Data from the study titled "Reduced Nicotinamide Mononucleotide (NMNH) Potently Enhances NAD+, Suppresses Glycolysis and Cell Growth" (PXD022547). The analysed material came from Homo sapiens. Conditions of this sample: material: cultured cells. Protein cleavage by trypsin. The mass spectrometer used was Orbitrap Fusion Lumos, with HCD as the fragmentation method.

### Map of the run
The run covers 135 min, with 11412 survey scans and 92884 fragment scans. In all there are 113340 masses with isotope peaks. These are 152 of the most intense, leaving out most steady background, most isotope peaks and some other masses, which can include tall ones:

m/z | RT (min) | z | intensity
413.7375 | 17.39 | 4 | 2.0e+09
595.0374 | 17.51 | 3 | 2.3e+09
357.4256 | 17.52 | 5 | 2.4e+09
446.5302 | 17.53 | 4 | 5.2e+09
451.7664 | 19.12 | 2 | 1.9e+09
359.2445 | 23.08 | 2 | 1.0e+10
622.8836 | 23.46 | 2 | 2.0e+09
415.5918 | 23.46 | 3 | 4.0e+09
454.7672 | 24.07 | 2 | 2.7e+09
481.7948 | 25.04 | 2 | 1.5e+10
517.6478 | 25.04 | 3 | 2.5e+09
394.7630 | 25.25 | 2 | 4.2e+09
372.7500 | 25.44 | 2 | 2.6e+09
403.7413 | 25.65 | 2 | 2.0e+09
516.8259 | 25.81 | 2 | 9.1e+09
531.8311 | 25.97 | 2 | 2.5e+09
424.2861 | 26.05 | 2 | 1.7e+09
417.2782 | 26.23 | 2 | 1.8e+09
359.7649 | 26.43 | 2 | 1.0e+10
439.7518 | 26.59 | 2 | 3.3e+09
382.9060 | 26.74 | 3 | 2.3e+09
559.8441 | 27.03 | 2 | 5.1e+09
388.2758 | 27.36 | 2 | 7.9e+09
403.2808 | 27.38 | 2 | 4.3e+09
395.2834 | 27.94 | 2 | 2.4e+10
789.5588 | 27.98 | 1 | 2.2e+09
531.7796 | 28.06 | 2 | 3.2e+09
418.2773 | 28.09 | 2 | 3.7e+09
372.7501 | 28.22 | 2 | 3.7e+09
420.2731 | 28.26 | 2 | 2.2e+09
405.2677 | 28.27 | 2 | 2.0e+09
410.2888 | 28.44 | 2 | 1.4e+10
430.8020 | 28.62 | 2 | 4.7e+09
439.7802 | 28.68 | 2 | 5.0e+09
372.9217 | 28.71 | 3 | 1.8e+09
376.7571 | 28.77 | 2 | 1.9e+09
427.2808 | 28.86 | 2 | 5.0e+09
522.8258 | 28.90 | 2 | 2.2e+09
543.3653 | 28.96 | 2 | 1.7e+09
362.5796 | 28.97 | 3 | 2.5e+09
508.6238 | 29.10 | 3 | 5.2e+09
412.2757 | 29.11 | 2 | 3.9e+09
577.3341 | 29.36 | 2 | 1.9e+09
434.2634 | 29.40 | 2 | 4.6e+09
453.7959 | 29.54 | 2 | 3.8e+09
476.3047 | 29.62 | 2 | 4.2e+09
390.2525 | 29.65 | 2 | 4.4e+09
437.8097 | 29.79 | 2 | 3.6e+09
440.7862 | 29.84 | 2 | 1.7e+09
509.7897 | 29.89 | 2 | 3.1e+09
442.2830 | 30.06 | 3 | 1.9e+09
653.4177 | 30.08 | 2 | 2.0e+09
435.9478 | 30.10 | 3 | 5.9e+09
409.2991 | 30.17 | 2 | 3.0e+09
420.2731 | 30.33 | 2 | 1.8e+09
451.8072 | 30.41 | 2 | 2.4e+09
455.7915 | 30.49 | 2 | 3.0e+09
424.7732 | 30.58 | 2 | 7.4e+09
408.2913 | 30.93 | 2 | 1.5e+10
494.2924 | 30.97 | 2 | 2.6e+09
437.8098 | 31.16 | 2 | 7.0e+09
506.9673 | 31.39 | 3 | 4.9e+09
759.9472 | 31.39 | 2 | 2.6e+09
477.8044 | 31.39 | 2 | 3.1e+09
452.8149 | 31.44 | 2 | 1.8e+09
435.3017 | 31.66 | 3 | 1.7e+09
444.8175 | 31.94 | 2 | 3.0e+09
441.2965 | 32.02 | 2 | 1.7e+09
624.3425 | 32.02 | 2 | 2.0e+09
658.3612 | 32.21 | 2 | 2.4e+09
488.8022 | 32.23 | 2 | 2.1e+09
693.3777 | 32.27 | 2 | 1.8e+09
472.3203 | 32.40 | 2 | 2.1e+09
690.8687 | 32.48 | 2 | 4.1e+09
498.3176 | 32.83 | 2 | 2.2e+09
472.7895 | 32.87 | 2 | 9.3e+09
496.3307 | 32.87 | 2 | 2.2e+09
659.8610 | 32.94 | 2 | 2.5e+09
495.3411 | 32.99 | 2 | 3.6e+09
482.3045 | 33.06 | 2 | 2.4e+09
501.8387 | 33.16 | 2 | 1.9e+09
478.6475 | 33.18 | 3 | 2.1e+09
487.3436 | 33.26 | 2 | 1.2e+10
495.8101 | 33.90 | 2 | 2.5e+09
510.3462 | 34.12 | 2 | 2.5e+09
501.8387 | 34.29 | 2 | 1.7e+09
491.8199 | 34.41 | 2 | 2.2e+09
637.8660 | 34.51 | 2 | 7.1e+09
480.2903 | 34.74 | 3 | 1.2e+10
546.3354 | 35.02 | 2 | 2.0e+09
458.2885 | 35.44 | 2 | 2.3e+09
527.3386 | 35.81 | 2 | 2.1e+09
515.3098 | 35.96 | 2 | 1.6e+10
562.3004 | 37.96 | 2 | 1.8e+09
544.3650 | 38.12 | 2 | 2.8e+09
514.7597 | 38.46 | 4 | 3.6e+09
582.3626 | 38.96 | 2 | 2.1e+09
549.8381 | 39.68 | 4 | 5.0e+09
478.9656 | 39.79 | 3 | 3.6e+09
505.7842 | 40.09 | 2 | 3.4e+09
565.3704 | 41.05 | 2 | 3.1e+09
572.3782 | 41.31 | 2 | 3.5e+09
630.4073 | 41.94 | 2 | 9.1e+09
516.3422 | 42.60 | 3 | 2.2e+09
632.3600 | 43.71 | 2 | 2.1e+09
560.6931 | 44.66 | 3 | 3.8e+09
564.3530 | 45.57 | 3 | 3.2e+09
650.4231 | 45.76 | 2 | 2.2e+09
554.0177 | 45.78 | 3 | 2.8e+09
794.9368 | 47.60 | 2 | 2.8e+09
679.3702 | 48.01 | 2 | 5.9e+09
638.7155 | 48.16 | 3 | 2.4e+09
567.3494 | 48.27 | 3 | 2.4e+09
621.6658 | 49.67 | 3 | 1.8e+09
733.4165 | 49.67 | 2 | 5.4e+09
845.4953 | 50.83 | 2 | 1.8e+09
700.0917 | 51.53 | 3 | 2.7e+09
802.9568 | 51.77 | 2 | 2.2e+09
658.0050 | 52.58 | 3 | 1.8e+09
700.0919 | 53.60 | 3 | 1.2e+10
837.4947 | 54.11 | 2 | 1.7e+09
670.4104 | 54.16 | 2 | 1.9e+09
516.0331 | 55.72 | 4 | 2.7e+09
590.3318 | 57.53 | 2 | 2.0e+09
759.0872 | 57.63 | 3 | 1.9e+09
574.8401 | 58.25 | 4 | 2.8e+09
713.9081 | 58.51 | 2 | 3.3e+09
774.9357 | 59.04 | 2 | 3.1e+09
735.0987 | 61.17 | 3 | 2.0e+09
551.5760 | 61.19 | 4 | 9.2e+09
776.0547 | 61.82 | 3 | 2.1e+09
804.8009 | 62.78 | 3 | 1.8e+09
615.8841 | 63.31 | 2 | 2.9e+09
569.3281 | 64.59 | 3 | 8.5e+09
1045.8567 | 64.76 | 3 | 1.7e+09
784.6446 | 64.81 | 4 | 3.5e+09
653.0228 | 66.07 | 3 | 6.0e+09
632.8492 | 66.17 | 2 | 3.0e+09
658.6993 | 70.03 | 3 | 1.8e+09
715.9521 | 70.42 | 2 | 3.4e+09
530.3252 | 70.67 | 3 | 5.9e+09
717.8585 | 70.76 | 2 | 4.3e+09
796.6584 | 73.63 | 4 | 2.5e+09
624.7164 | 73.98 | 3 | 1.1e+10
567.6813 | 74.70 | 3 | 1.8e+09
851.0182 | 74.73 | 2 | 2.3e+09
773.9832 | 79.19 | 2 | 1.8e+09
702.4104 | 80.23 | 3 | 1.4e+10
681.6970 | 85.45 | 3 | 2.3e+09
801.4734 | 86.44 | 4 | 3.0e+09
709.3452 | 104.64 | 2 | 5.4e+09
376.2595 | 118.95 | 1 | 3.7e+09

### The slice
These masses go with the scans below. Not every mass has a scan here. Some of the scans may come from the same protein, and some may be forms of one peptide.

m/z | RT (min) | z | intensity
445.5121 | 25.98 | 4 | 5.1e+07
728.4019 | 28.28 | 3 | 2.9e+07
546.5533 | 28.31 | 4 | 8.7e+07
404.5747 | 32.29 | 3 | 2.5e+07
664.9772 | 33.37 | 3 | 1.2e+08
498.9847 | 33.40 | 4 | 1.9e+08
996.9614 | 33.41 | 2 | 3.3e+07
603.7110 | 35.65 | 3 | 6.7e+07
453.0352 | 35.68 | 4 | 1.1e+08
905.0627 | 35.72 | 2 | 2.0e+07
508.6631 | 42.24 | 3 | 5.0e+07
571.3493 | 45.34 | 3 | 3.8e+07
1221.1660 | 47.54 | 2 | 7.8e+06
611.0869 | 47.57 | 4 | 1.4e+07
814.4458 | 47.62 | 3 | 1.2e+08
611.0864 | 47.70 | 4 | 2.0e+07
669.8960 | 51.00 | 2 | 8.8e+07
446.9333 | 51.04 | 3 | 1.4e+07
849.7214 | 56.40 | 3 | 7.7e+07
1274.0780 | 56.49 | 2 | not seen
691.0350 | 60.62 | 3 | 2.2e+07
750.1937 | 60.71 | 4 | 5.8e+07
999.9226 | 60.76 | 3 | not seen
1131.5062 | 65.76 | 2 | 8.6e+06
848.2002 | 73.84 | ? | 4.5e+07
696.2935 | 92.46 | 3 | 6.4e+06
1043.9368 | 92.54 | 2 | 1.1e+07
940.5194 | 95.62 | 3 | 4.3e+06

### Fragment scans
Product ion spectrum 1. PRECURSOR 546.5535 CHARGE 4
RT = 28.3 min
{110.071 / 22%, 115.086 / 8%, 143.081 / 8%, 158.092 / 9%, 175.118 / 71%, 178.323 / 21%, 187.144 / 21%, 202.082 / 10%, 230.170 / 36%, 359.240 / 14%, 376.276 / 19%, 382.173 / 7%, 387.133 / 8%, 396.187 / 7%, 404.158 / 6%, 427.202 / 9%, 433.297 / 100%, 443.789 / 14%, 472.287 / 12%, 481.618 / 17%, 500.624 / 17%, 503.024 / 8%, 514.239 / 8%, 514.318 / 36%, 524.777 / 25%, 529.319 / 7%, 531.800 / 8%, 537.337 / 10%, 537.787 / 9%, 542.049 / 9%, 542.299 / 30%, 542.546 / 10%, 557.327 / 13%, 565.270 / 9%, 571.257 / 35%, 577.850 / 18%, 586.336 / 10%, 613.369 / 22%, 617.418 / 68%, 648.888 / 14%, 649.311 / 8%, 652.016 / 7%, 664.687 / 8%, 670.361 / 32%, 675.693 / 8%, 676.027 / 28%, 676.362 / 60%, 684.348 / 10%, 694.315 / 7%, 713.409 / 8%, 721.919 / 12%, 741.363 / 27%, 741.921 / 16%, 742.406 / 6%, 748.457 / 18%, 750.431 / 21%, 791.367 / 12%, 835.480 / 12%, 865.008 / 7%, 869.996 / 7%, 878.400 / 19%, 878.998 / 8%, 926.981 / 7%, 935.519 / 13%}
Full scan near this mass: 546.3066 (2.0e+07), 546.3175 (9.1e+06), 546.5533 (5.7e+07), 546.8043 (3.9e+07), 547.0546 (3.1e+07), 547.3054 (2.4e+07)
Fragment annotation: Imm-H 110.071 | int. AA-CO 115.086 | int. AA 143.081 | y1-NH3 158.092 | y1 175.118 | tag ion 230.170 | y3 427.202 | b4++ 443.789 | b9+++ 481.618 | b10+++ 500.624 | y4 514.239 | prec-H2O++++ 542.049 | prec-NH3++++ 542.299 | prec-NH3++++ M+1 542.546 | b12+++ 557.327 | y5 571.257 | b6-NH3++ 577.850 | b13+++ 586.336 | b7-NH3++ 613.369 | b8-NH3++ 648.888 | y12++ 649.311 | b15+++ 670.361 | y6 684.348 | b9-NH3++ 713.409 | b9++ 721.919 | y7 741.363 | b10-NH3++ 741.921 | b10++ 750.431 | b12++ 835.480 | b13-H2O++ 869.996 | b13++ 878.998
Leading candidate: [TMT6plex]-LAK[TMT6plex]DREAAEGLGSHDR [fairly high]
Source protein: Calpain-2 catalytic subunit (CAPN2, P17655)

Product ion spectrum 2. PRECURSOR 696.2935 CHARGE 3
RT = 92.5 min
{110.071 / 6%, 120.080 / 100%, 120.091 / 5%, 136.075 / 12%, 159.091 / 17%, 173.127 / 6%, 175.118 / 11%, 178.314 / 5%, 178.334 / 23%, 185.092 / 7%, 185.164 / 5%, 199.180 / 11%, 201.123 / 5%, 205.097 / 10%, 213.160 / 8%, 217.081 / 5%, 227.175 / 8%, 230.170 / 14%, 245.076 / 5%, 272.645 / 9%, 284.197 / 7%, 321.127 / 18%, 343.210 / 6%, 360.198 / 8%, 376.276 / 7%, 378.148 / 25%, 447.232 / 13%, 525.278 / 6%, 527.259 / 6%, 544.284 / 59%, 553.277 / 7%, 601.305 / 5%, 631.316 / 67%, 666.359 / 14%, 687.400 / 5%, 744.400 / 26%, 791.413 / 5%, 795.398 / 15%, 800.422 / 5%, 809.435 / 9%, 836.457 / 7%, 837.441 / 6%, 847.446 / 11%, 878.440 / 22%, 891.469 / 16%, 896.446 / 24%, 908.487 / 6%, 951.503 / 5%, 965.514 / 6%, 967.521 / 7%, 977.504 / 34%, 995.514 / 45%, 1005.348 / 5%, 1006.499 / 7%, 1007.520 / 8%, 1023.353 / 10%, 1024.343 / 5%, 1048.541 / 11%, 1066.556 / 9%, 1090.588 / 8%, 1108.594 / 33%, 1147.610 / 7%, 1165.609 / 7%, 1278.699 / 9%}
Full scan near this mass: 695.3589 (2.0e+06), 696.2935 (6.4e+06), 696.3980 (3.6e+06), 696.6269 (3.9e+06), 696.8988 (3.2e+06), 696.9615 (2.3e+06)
Fragment annotation: Imm-F 120.080 | int. LS-CO 173.127 | y1 175.118 | int. SP 185.092 | int. LS 201.123 | int. FG 205.097 | int. DT 217.081 | int. DE 245.076 | y6++ 272.645 | b2 321.127 | y4 360.198 | b3 378.148 | y5 447.232 | y6-NH3 527.259 | y6 544.284 | y7 631.316 | y8 744.400 | y9 891.469 | y10 1006.499
Leading candidate: [Acetyl]-MFGAGDEDDTDFLSPSGGAR [high]
Source protein: FK506-binding protein 15 (FKBP15, Q5T1M5)

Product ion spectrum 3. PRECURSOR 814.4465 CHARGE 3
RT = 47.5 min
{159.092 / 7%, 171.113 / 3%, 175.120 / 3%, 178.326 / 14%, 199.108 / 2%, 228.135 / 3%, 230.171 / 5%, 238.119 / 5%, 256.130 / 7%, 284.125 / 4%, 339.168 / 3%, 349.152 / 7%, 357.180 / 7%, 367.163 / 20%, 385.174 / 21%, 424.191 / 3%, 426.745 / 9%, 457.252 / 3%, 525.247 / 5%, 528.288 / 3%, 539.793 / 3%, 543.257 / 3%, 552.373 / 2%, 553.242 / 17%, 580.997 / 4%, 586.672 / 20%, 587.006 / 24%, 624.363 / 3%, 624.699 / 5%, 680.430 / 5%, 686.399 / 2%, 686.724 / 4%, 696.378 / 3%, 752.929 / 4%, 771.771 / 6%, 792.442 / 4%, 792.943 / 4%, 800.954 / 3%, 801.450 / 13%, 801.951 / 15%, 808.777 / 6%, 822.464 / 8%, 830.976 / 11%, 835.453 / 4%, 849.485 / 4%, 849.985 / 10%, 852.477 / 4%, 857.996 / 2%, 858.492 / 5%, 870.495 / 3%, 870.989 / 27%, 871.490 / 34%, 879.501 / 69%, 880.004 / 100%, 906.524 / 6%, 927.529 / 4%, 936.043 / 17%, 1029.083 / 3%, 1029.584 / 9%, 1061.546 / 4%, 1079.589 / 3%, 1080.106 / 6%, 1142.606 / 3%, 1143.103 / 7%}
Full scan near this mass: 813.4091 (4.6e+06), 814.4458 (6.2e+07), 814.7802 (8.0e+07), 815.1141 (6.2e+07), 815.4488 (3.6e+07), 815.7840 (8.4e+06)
Fragment annotation: Imm-W 159.092 | int. PT-CO 171.113 | y1 175.120 | int. PT 199.108 | tag ion 230.171 | a3 256.130 | b3 284.125 | a4 357.180 | b4-H2O 367.163 | b4 385.174 | y8++ 426.745 | y4 457.252 | y5 528.288 | y10++ 539.793 | int. PPK[TMT6plex] 552.373 | b5-H2O 553.242 | int. PPK[TMT6plex]Q 680.430 | prec-NH3+++ 808.777 | y13-NH3++ 822.464 | y13++ 830.976 | y8-NH3 835.453 | y8 852.477 | y14-H2O++ 870.495 | y14-NH3++ 870.989 | y14-NH3++ M+1 871.490 | y14++ 879.501 | y14++ M+1 880.004 | int. PPK[TMT6plex]QPE 906.524 | y15-NH3++ 927.529 | y15++ 936.043 | y16++ 1029.083 | y10-NH3 1061.546 | y17++ 1079.589
Leading candidate: [Acetyl]-SGPTWLPPK[TMT6plex]QPEPARAPQGR [high]
Source protein: Thyroid receptor-interacting protein 6 (TRIP6, Q15654)

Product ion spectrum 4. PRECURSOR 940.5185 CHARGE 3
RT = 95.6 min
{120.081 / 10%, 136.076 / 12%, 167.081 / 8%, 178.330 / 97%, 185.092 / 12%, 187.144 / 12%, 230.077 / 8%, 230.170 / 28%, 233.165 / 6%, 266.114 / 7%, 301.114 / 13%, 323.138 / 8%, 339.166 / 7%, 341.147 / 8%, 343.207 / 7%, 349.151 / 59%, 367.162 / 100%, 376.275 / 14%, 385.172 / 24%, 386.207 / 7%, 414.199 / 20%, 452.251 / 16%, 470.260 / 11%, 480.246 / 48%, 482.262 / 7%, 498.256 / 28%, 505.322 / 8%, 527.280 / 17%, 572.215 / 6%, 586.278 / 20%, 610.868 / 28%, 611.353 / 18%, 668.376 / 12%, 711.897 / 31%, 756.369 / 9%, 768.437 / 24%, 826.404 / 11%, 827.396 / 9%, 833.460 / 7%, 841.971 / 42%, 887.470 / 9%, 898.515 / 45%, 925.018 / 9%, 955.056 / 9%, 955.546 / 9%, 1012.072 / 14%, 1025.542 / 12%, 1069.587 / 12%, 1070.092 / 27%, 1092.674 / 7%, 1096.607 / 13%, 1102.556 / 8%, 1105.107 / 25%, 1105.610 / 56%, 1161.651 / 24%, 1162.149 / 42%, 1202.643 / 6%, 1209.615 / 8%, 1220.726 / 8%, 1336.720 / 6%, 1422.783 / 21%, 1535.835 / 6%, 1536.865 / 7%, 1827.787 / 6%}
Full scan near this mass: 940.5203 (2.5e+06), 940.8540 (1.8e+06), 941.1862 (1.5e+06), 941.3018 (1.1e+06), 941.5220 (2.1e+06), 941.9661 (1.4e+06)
Fragment annotation: none
Leading candidate: no confident match

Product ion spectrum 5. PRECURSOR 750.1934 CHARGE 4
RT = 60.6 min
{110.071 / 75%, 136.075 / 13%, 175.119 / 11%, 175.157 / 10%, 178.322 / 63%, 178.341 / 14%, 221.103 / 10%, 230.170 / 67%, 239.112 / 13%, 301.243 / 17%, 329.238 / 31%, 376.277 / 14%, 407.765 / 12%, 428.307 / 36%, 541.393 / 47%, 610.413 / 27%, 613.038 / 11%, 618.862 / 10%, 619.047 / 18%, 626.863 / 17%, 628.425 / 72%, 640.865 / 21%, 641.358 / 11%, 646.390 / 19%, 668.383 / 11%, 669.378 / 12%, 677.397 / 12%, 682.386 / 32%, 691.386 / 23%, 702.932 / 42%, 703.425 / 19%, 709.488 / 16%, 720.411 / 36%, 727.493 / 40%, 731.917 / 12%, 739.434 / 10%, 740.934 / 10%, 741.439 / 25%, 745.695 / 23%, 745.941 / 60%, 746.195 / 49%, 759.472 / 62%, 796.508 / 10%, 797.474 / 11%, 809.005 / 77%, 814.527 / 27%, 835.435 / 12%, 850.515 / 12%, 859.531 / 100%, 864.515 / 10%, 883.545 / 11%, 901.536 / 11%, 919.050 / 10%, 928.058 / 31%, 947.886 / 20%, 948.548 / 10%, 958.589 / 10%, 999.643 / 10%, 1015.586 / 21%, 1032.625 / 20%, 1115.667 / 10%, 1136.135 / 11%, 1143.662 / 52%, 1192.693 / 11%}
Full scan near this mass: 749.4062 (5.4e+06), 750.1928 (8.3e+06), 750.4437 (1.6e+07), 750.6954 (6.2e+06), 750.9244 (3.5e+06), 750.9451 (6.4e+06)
Fragment annotation: Imm-H 110.071 | int. HT-H2O 221.103 | tag ion 230.170 | int. HT 239.112 | a1 301.243 | b1 329.238 | b2 428.307 | b3 541.393 | b4-H2O 610.413 | y12+++ 619.047 | b4 628.425 | b11++ 640.865 | y7++ 646.390 | b12-H2O++ 682.386 | b12++ 691.386 | y8++ 702.932 | b5-H2O 709.488 | y4 720.411 | b5 727.493 | b13-H2O++ 731.917 | b13++ 740.934 | prec-H2O++++ 745.695 | prec-NH3++++ 745.941 | prec-NH3++++ M+1 746.195 | y9++ 759.472 | b6-H2O 796.508 | b14++ 797.474 | y10++ 809.005 | b6 814.527 | y5 835.435 | y11-H2O++ 850.515 | y11++ 859.531 | b7-H2O 883.545 | y12-H2O++ 919.050 | y12++ 928.058 | b8 958.589 | b9 1015.586 | a10 1115.667 | y17++ 1136.135 | b10 1143.662 | y6 1192.693
Leading candidate: [TMT6plex]-VVLSVSSGGQHTVLLVK[TMT6plex]DK[TMT6plex]EQS [high]
Source protein: Regulator of chromosome condensation (RCC1, P18754)

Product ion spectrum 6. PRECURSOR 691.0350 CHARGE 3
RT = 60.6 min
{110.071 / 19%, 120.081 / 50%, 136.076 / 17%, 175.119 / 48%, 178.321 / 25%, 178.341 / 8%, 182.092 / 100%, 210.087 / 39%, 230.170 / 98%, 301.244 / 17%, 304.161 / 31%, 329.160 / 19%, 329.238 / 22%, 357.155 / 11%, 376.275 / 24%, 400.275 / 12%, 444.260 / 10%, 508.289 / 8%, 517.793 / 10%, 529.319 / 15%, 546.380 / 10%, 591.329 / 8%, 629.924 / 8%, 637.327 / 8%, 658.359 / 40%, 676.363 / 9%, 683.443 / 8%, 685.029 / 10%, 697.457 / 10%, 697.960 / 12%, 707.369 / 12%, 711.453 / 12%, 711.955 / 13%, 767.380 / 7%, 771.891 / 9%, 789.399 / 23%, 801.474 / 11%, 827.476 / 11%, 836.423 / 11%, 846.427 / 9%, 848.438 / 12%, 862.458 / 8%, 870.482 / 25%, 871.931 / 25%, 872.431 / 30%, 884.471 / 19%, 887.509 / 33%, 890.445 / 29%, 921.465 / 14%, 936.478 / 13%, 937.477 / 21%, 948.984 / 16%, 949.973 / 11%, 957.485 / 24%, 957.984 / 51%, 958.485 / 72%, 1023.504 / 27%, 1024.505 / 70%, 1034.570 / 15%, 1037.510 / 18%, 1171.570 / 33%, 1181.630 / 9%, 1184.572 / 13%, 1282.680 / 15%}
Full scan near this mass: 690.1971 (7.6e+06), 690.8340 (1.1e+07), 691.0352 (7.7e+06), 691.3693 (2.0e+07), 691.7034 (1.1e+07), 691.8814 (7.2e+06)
Fragment annotation: Imm-F 120.081 | y1 175.119 | tag ion 230.170 | a1 301.244 | y2 304.161 | b1 329.238 | b2 400.275 | y5++ 444.260 | y6++ 517.793 | b3 529.319 | y7++ 591.329 | b4 658.359 | prec-H2O+++ 685.029 | y9++ 707.369 | y10++ 771.891 | b5 789.399 | y11++ 836.423 | y5-NH3 870.482 | y12++ 871.931 | b6-H2O 872.431 | b11++ 884.471 | y5 887.509 | b6 890.445 | b12++ 948.984 | y6 1034.570 | b7 1037.510 | y7 1181.630 | b8 1184.572 | y8 1282.680
Leading candidate: [TMT6plex]-VAEEMTFFPK[TMT6plex]EER [high]
Source protein: Torsin-1A (TOR1A, O14656)

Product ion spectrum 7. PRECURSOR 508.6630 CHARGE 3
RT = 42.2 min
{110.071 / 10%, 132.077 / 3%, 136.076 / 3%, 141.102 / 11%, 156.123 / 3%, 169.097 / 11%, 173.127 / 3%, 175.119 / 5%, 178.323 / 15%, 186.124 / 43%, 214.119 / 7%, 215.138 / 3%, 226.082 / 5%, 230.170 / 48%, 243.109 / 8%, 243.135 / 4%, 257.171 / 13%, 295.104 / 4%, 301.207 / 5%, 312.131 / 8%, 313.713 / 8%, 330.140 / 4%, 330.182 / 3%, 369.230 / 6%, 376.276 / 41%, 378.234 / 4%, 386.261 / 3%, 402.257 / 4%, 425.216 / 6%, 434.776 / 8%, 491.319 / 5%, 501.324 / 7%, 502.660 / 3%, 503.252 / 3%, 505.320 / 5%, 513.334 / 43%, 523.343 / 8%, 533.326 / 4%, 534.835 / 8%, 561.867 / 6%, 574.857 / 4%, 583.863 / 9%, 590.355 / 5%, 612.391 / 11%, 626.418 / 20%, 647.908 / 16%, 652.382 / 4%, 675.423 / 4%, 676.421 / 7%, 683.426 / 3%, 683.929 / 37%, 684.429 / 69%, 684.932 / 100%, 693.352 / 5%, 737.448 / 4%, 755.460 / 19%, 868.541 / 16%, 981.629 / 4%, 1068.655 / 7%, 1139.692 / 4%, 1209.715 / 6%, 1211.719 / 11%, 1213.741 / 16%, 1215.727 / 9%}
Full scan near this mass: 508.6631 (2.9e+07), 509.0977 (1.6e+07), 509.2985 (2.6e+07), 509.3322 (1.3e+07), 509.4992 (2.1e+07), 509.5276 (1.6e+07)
Fragment annotation: tag ion 230.170 | b1 301.207 | y1 376.276 | b2 402.257 | b5++ 501.324 | prec-H2O+++ 502.660 | y4++ 505.320 | y2 523.343 | y5++ 561.867 | b6++ 574.857 | y6++ 612.391 | y3 652.382
Leading candidate: [TMT6plex]-ATLK[TMT6plex]EFK[TMT6plex] [fairly high]
Source protein: Serine hydroxymethyltransferase, cytosolic (SHMT1, P34896)

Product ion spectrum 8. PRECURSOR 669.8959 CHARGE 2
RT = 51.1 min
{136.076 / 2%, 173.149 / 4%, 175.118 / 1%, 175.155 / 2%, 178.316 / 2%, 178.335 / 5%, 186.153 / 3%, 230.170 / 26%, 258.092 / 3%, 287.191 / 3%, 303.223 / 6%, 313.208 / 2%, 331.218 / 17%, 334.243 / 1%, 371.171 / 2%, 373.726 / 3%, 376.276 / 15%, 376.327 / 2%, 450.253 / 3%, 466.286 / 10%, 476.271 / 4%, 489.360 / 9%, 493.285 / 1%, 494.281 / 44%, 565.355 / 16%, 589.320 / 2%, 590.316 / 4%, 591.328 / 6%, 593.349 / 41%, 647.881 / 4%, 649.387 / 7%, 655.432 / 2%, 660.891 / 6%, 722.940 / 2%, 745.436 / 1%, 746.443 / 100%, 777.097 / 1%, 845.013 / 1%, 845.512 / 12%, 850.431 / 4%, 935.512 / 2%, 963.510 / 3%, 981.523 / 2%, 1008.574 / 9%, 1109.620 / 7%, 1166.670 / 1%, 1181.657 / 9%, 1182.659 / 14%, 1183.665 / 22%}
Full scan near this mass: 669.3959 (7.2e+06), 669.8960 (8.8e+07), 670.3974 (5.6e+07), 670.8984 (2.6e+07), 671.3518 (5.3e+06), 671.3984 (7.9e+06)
Fragment annotation: Imm-Y 136.076 | tag ion 230.170 | int. PC[Carbamidomethyl] 258.092 | a1 303.223 | b1 331.218 | y4++ 373.726 | y1 376.276 | a2 466.286 | b2-H2O 476.271 | y2 489.360 | b2 494.281 | a3 565.355 | b3 593.349 | y3 649.387 | prec-H2O++ 660.891 | y4 746.443 | y5 845.512 | b5 850.431 | b6 963.510 | y6 1008.574
Leading candidate: [TMT6plex]-TYVPC[Carbamidomethyl]LK[TMT6plex] [high]
Source protein: Large ribosomal subunit protein uL24m (MRPL24, Q96A35)

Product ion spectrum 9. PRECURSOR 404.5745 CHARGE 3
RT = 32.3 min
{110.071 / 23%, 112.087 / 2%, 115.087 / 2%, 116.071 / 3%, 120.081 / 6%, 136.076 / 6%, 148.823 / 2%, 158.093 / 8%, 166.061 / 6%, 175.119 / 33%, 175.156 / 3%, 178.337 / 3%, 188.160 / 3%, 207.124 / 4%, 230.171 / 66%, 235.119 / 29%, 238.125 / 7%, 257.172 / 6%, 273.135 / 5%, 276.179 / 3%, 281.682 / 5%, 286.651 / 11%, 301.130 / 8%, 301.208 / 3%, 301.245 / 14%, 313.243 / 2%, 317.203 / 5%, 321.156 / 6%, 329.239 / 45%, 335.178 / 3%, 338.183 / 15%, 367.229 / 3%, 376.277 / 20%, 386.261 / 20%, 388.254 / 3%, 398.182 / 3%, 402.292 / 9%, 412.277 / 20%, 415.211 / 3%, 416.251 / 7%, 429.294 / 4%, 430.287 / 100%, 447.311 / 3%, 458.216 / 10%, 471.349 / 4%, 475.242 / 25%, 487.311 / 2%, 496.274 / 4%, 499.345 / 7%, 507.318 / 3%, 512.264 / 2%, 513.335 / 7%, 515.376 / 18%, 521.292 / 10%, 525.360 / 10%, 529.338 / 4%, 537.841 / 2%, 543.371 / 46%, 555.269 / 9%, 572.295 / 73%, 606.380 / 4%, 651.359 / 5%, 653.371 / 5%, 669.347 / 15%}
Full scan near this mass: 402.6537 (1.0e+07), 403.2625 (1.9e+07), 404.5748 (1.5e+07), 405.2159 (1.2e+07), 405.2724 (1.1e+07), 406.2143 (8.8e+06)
Fragment annotation: Imm-H 110.071 | Imm-R-NH3 112.087 | Imm-Y 136.076 | y1-NH3 158.093 | y1 175.119 | int. PH-CO 207.124 | tag ion 230.171 | int. PH 235.119 | y3++ 238.125 | int. HY-CO 273.135 | y4++ 286.651 | int. HY 301.130 | a1 301.245 | y2-NH3 321.156 | b1 329.239 | y5++ 335.178 | y2 338.183 | int. PHY 398.182 | a2 402.292 | b2-H2O 412.277 | b2 430.287 | y3-NH3 458.216 | y3 475.242 | a3 515.376 | b3-H2O 525.360 | b3 543.371 | y4-NH3 555.269 | y4 572.295 | y5 669.347
Leading candidate: [TMT6plex]-VTLPPHYR [high]
Source protein: Large ribosomal subunit protein uL24m (MRPL24, Q96A35)

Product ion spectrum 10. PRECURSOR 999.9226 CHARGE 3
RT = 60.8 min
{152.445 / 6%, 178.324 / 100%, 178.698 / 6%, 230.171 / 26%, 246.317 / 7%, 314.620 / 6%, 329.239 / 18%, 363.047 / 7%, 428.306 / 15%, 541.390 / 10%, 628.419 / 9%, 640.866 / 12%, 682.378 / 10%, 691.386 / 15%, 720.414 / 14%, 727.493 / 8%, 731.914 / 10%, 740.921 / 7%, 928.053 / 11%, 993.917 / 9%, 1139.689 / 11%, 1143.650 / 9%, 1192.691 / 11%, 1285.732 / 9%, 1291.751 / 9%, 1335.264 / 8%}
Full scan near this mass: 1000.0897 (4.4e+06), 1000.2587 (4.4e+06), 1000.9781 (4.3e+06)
Same neutral mass as scan 5, at another charge and at about the same time. The peaks in common include scan 5's b5, b10, b11++, b12++, b13++, y4, y6 and y12++.
Fragment annotation: tag ion 230.171 | b1 329.239 | b2 428.306 | b3 541.390 | b4 628.419 | b11++ 640.866 | b12-H2O++ 682.378 | b12++ 691.386 | y4 720.414 | b5 727.493 | b13-H2O++ 731.914 | b13++ 740.921 | y12++ 928.053 | prec-H2O+++ 993.917 | b18++ 1139.689 | b10 1143.650 | y6 1192.691 | y20++ 1285.732 | y7 1291.751 | y21++ 1335.264
Leading candidate: [TMT6plex]-VVLSVSSGGQHTVLLVK[TMT6plex]DK[TMT6plex]EQS [high]
Source protein: Regulator of chromosome condensation (RCC1, P18754)

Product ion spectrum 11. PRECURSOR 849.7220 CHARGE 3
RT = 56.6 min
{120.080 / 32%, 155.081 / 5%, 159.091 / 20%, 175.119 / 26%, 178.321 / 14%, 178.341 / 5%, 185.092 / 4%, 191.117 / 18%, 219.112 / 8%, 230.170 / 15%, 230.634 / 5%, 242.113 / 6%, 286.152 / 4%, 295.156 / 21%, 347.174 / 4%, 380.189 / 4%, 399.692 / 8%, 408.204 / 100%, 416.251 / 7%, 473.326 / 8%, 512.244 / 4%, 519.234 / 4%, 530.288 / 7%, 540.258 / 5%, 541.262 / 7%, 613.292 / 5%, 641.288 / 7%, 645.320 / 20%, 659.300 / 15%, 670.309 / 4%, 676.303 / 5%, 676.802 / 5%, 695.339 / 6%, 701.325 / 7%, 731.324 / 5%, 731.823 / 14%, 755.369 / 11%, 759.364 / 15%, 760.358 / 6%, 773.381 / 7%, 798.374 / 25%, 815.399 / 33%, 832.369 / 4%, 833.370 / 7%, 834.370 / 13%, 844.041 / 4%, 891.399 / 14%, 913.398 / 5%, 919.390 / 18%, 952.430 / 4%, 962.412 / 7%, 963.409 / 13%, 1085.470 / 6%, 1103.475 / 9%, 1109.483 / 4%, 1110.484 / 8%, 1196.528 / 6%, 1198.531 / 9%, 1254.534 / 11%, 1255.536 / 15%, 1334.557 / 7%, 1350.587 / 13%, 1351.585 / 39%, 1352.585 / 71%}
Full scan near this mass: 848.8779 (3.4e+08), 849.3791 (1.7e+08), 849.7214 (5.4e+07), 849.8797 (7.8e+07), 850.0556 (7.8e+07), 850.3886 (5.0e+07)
Fragment annotation: Imm-W 159.091 | y1 175.119 | int. PS 185.092 | tag ion 230.170 | y3++ 230.634 | y2-H2O 286.152 | y4++ 295.156 | y6-NH3++ 399.692 | y6++ 408.204 | b1 416.251 | int. PEER 512.244 | b2 530.288 | int. PEERE 641.288 | b3 645.320 | y5-NH3 701.325 | b4 759.364 | y6-NH3 798.374 | y6 815.399 | prec-NH3+++ 844.041 | a5 891.399 | y7-NH3 913.398 | b5 919.390 | b7-H2O 1085.470 | b7 1103.475
Leading candidate: [TMT6plex]-WNDNC[Carbamidomethyl]PSWNTIDPEERER [high]
Source protein: Calpain-2 catalytic subunit (CAPN2, P17655)

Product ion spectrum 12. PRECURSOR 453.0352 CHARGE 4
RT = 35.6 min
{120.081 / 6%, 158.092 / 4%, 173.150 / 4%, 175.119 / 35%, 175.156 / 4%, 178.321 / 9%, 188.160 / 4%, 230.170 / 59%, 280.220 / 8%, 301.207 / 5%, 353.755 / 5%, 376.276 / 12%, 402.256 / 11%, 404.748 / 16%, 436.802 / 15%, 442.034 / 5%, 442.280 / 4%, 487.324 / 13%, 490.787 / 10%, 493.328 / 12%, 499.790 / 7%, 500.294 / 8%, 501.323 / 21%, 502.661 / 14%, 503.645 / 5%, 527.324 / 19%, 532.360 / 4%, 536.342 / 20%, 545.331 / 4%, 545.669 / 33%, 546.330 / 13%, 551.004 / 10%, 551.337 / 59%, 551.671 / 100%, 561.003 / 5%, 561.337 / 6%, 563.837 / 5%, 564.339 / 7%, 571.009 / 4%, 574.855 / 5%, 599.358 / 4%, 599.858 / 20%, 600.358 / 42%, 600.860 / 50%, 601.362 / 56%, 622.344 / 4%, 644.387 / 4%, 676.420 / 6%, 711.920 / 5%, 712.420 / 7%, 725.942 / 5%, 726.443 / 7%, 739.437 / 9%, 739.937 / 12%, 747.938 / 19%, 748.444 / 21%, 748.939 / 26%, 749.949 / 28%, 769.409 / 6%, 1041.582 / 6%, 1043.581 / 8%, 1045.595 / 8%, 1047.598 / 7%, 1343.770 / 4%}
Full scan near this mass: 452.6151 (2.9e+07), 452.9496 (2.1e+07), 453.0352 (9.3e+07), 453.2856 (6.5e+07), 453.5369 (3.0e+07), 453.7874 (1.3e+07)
Compared with scan 7, this peptide measures about 285.14 Da heavier. Shared peaks include scan 7's b1, b2, b5++ and b6++.
Fragment annotation: Imm-F 120.081 | y1-NH3 158.092 | y1 175.119 | tag ion 230.170 | b1 301.207 | b2 402.256 | y4++ 404.748 | b4++ 436.802 | b5++ 501.323 | b7+++ 502.661 | y8+++ 503.645 | b8+++ 545.669 | b6++ 574.855 | y3-NH3 644.387
Leading candidate: [TMT6plex]-ATLK[TMT6plex]EFK[TMT6plex]ER [high]
Source protein: Serine hydroxymethyltransferase, cytosolic (SHMT1, P34896)

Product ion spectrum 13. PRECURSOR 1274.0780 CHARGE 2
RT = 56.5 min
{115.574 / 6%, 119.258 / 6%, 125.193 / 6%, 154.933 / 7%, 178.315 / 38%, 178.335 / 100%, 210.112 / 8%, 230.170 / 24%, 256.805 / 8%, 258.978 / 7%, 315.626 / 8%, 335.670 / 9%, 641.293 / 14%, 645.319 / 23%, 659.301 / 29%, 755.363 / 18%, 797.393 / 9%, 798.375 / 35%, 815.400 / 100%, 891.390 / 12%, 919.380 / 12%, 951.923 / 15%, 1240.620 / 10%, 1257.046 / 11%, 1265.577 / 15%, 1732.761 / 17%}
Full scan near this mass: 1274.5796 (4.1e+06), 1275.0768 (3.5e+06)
Fragment annotation: tag ion 230.170 | int. PEERE 641.293 | b3 645.319 | y6-H2O 797.393 | y6-NH3 798.375 | y6 815.400 | y15++ 951.923 | prec-NH3++ 1265.577 | b12 1732.761
Leading candidate: [TMT6plex]-WNDNC[Carbamidomethyl]PSWNTIDPEERER [low]
Source protein: Calpain-2 catalytic subunit (CAPN2, P17655), if the peptide is right

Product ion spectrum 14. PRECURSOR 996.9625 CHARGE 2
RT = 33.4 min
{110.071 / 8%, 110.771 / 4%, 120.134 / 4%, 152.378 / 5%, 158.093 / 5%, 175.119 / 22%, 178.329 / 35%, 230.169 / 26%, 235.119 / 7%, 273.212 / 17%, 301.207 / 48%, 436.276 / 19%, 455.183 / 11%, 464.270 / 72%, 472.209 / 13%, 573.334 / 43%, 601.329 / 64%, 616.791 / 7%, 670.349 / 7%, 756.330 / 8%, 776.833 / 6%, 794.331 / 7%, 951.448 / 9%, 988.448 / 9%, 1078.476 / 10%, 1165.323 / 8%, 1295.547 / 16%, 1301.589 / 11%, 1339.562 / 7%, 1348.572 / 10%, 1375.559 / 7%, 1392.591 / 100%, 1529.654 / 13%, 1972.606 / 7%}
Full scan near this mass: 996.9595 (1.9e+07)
Fragment annotation: Imm-H 110.071 | y1-NH3 158.093 | y1 175.119 | tag ion 230.169 | int. HP 235.119 | a1 273.212 | b1 301.207 | a2 436.276 | y3-NH3 455.183 | b2 464.270 | y3 472.209 | a3 573.334 | b3 601.329 | y5 670.349 | y12-H2O++ 756.330 | prec-NH3++ 988.448 | y10 1295.547 | y11-NH3 1375.559 | y11 1392.591 | y12 1529.654
Leading candidate: [TMT6plex]-AYHPGC[Carbamidomethyl]FTC[Carbamidomethyl]VVC[Carbamidomethyl]HR [high]
Source protein: Thyroid receptor-interacting protein 6 (TRIP6, Q15654)

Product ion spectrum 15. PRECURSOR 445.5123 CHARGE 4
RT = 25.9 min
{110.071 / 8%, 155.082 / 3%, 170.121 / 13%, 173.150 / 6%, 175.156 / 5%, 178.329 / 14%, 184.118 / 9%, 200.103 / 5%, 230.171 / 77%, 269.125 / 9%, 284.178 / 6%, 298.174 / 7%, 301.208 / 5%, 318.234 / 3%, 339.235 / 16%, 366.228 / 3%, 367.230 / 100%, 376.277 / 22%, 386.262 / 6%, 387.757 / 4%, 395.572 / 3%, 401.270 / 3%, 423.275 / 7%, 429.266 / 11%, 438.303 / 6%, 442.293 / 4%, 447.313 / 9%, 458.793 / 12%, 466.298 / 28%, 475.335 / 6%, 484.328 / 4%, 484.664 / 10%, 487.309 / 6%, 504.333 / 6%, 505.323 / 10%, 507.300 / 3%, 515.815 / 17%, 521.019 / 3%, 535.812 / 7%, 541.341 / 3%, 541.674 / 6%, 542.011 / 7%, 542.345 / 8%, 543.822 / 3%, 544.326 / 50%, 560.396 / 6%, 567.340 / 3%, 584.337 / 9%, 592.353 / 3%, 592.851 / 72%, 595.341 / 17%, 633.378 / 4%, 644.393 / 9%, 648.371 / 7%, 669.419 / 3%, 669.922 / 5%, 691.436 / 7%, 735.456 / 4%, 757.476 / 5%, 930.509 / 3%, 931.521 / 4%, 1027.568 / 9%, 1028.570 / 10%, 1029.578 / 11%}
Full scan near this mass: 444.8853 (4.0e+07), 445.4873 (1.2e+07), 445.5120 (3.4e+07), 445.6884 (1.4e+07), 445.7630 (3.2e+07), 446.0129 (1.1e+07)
Fragment annotation: Imm-H 110.071 | int. PG 155.082 | b1++ 184.118 | tag ion 230.171 | int. PGN 269.125 | b3++ 298.174 | a1 339.235 | b1 367.230 | y1 376.277 | y4++ 387.757 | y9+++ 395.572 | y5++ 423.275 | a2 438.303 | y6++ 458.793 | b2 466.298 | y2-H2O 487.309 | y2 505.323 | y7-NH3++ 507.300 | y7++ 515.815 | y8-NH3++ 535.812 | y8++ 544.326 | y9-NH3++ 584.337 | y9++ 592.851 | b3 595.341 | y3-NH3 644.393 | y10-H2O++ 648.371 | y4-NH3 757.476
Leading candidate: [TMT6plex]-HVEPGNAAIREK[TMT6plex] [high]
Source protein: Hydroxyacylglutathione hydrolase, mitochondrial (HAGH, Q16775)

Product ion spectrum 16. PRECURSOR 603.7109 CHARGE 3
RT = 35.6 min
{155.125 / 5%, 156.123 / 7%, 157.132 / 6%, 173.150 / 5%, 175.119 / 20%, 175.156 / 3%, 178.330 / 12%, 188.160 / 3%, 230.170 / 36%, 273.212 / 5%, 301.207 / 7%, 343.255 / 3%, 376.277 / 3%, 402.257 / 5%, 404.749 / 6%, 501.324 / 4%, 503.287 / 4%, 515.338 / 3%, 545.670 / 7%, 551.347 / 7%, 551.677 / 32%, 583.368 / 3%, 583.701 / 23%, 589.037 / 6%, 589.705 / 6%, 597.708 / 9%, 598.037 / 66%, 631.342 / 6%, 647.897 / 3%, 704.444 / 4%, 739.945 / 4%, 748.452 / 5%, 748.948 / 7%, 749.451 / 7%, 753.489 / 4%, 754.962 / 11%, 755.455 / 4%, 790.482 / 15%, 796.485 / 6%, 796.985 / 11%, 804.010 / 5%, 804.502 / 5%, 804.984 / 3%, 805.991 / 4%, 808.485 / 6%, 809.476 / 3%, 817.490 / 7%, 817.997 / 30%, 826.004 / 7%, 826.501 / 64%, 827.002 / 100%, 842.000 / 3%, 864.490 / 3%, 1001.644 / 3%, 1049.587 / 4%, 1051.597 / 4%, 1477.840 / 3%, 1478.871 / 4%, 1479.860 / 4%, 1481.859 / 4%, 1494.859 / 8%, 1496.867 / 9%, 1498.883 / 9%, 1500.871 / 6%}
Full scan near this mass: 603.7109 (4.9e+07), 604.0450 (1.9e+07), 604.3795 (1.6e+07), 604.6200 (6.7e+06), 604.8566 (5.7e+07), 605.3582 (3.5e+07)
The same neutral mass as scan 12, in a different charge state and at about the same time. Recurring here: scan 12's b1, b2, b5++, y1 and y4++.
Fragment annotation: y1 175.119 | tag ion 230.170 | a1 273.212 | b1 301.207 | b2 402.257 | y4++ 404.749 | b5++ 501.324 | b3 515.338 | prec-H2O+++ 597.708 | prec-NH3+++ 598.037 | y6++ 647.897 | y7++ 704.444 | b7++ 753.489 | y8++ 754.962 | y4-H2O 790.482 | y4 808.485 | b8++ 817.997 | b5 1001.644
Leading candidate: [TMT6plex]-ATLK[TMT6plex]EFK[TMT6plex]ER [high]
Source protein: Serine hydroxymethyltransferase, cytosolic (SHMT1, P34896)

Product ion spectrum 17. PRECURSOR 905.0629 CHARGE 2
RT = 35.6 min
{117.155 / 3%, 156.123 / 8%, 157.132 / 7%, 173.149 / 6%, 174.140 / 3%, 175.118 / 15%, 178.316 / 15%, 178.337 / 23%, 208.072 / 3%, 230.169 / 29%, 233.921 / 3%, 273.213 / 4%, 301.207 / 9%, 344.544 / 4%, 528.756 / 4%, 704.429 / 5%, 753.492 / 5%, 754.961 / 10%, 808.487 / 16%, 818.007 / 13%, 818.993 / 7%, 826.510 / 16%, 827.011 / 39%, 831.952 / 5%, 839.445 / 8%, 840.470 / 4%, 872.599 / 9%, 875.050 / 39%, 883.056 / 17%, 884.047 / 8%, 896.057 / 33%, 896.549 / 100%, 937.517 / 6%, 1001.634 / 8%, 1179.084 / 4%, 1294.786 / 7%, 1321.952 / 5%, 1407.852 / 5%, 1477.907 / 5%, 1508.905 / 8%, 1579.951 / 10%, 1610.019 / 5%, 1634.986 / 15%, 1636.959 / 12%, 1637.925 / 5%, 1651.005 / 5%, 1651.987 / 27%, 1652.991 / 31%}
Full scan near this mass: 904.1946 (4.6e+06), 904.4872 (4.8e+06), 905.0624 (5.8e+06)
The same neutral mass as scan 16, in a different charge state and at about the same time. Shared peaks include that scan's b1, b5, b7++, b8++, y1, y4, y7++ and y8++.
Fragment annotation: y1 175.118 | tag ion 230.169 | a1 273.213 | b1 301.207 | y7++ 704.429 | b7++ 753.492 | y8++ 754.961 | y4 808.487 | b8++ 818.007 | b4 872.599 | prec-H2O++ 896.057 | prec-NH3++ 896.549 | y5 937.517 | b5 1001.634 | y6 1294.786 | y7 1407.852 | y8 1508.905 | b8 1634.986
Leading candidate: [TMT6plex]-ATLK[TMT6plex]EFK[TMT6plex]ER [high]
Source protein: Serine hydroxymethyltransferase, cytosolic (SHMT1, P34896)

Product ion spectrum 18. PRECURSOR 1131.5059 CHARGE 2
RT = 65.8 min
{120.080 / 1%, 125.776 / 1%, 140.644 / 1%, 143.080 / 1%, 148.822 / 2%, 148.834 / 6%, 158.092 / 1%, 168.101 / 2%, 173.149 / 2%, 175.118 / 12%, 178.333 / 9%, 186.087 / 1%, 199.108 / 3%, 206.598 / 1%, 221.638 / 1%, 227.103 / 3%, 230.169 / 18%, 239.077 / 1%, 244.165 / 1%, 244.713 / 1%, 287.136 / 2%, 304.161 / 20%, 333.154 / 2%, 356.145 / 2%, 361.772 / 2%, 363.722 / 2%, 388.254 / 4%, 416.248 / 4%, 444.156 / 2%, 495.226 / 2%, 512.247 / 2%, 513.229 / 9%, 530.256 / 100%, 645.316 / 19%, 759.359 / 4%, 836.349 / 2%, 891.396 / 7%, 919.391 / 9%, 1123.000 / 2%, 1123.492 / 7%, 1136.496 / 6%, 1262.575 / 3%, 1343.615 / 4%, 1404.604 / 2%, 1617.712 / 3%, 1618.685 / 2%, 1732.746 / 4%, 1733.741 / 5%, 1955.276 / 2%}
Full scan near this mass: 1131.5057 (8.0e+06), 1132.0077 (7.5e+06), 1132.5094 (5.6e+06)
Against scan 11, the neutral mass is about 285.15 Da lighter. Shared peaks include that scan's b1, b3, b4, b5 and y1. Moved by the same mass: scan 11's y6 to 530.256 (y4 here).
Fragment annotation: y1-NH3 158.092 | y1 175.118 | int. PE-CO 199.108 | int. PE 227.103 | tag ion 230.169 | y2-NH3 287.136 | y2 304.161 | int. PEE 356.145 | a1 388.254 | b1 416.248 | y4-H2O 512.247 | y4-NH3 513.229 | y4 530.256 | b3 645.316 | b4 759.359 | a5 891.396 | b5 919.391 | prec-NH3++ 1123.000 | y11 1343.615 | b11 1617.712 | b12 1732.746 | b12 M+1 1733.741
Leading candidate: [TMT6plex]-WNDNC[Carbamidomethyl]PSWNTIDPEER [high]
Source protein: Calpain-2 catalytic subunit (CAPN2, P17655)

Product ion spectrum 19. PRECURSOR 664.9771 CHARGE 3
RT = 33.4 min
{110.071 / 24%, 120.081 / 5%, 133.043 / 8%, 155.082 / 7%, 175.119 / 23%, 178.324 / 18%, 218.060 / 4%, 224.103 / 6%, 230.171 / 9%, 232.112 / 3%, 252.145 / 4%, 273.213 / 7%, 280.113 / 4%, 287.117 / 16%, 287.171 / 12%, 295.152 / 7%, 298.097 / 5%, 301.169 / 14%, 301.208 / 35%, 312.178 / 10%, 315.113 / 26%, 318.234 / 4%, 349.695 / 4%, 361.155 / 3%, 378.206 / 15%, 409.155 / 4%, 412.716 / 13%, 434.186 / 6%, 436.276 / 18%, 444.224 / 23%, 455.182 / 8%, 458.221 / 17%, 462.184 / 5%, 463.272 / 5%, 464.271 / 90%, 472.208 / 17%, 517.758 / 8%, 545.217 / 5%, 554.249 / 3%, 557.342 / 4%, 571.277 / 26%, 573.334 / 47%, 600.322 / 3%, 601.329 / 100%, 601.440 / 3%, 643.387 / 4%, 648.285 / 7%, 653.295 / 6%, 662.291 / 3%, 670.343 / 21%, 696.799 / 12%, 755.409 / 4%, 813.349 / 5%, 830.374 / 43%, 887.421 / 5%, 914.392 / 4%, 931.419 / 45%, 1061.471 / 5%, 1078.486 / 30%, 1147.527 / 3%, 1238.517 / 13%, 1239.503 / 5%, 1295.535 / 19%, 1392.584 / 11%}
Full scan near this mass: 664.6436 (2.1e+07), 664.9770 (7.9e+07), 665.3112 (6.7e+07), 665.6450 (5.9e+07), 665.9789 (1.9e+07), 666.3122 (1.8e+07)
The same neutral mass as scan 14, in a different charge state and at about the same time. The peaks in common include scan 14's b1, b2, b3, y1, y3, y5, y10 and y11.
Fragment annotation: Imm-H 110.071 | Imm-F 120.081 | Imm-C(cam) 133.043 | int. PG 155.082 | y1 175.119 | int. GC[Carbamidomethyl] 218.060 | tag ion 230.171 | a1 273.213 | y2-NH3 295.152 | int. C[Carbamidomethyl]H 298.097 | b3++ 301.169 | b1 301.208 | y2 312.178 | int. PGC[Carbamidomethyl] 315.113 | b4++ 349.695 | int. TC[Carbamidomethyl]V 361.155 | b5++ 378.206 | int. C[Carbamidomethyl]FT 409.155 | a2 436.276 | y3-NH3 455.182 | b6++ 458.221 | int. PGC[Carbamidomethyl]F 462.184 | b2 464.271 | y3 472.208 | y4-NH3 554.249 | y4 571.277 | a3 573.334 | b3 601.329 | y10++ 648.285 | b9-H2O++ 653.295 | b9++ 662.291 | y5 670.343 | y11++ 696.799 | b5 755.409 | y6-NH3 813.349 | y6 830.374 | y7-NH3 914.392 | y7 931.419 | y8-NH3 1061.471 | y8 1078.486 | y9 1238.517 | y10 1295.535 | y11 1392.584
Leading candidate: [TMT6plex]-AYHPGC[Carbamidomethyl]FTC[Carbamidomethyl]VVC[Carbamidomethyl]HR [high]
Source protein: Thyroid receptor-interacting protein 6 (TRIP6, Q15654)

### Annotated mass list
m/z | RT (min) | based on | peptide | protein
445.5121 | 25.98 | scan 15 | [TMT6plex]-HVEPGNAAIREK[TMT6plex] | HAGH
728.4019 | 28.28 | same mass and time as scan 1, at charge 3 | [TMT6plex]-LAK[TMT6plex]DREAAEGLGSHDR | CAPN2
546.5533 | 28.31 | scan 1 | [TMT6plex]-LAK[TMT6plex]DREAAEGLGSHDR | CAPN2
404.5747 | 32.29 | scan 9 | [TMT6plex]-VTLPPHYR | MRPL24
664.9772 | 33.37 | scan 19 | [TMT6plex]-AYHPGC[Carbamidomethyl]FTC[Carbamidomethyl]VVC[Carbamidomethyl]HR | TRIP6
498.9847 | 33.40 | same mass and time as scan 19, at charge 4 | [TMT6plex]-AYHPGC[Carbamidomethyl]FTC[Carbamidomethyl]VVC[Carbamidomethyl]HR | TRIP6
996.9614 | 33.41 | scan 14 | [TMT6plex]-AYHPGC[Carbamidomethyl]FTC[Carbamidomethyl]VVC[Carbamidomethyl]HR | TRIP6
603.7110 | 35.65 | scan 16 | [TMT6plex]-ATLK[TMT6plex]EFK[TMT6plex]ER | SHMT1
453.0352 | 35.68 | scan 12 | [TMT6plex]-ATLK[TMT6plex]EFK[TMT6plex]ER | SHMT1
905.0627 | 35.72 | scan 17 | [TMT6plex]-ATLK[TMT6plex]EFK[TMT6plex]ER | SHMT1
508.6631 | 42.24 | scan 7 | [TMT6plex]-ATLK[TMT6plex]EFK[TMT6plex] | SHMT1
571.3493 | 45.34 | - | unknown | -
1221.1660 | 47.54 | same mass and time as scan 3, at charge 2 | [Acetyl]-SGPTWLPPK[TMT6plex]QPEPARAPQGR | TRIP6
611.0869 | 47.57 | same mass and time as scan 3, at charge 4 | [Acetyl]-SGPTWLPPK[TMT6plex]QPEPARAPQGR | TRIP6
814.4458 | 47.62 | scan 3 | [Acetyl]-SGPTWLPPK[TMT6plex]QPEPARAPQGR | TRIP6
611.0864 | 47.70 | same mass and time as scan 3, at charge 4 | [Acetyl]-SGPTWLPPK[TMT6plex]QPEPARAPQGR | TRIP6
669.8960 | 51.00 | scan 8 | [TMT6plex]-TYVPC[Carbamidomethyl]LK[TMT6plex] | MRPL24
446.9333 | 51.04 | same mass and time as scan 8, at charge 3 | [TMT6plex]-TYVPC[Carbamidomethyl]LK[TMT6plex] | MRPL24
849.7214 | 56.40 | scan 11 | [TMT6plex]-WNDNC[Carbamidomethyl]PSWNTIDPEERER | CAPN2
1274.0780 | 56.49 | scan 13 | [TMT6plex]-WNDNC[Carbamidomethyl]PSWNTIDPEERER (uncertain) | CAPN2, if the peptide is right
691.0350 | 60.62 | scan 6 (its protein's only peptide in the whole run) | [TMT6plex]-VAEEMTFFPK[TMT6plex]EER | TOR1A (rests on one peptide)
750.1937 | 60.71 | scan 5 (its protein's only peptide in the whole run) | [TMT6plex]-VVLSVSSGGQHTVLLVK[TMT6plex]DK[TMT6plex]EQS | RCC1 (rests on one peptide)
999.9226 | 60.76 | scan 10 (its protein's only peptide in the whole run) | [TMT6plex]-VVLSVSSGGQHTVLLVK[TMT6plex]DK[TMT6plex]EQS | RCC1 (rests on one peptide)
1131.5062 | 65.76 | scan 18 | [TMT6plex]-WNDNC[Carbamidomethyl]PSWNTIDPEER | CAPN2
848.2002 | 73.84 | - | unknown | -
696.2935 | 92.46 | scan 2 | [Acetyl]-MFGAGDEDDTDFLSPSGGAR | FKBP15
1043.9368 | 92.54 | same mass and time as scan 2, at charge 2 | [Acetyl]-MFGAGDEDDTDFLSPSGGAR | FKBP15
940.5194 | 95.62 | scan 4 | unknown | -

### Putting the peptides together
- Scans 1, 11 and 18: 3 peptides of Calpain-2 catalytic subunit (CAPN2, P17655). These scans cover residues 8-23 and 297-314 of its 700 residues. Scan 13 may belong here too.
- Scans 3, 14 and 19: 2 peptides of Thyroid receptor-interacting protein 6 (TRIP6, Q15654). These scans cover residues 2-21 and 357-370 of its 476 residues.
- Scans 7, 12, 16 and 17: 2 peptides of Serine hydroxymethyltransferase, cytosolic (SHMT1, P34896). These scans cover residues 443-451 of its 483 residues.
- Scans 8 and 9: 2 peptides of Large ribosomal subunit protein uL24m (MRPL24, Q96A35). These scans cover residues 13-20 and 186-192 of its 216 residues.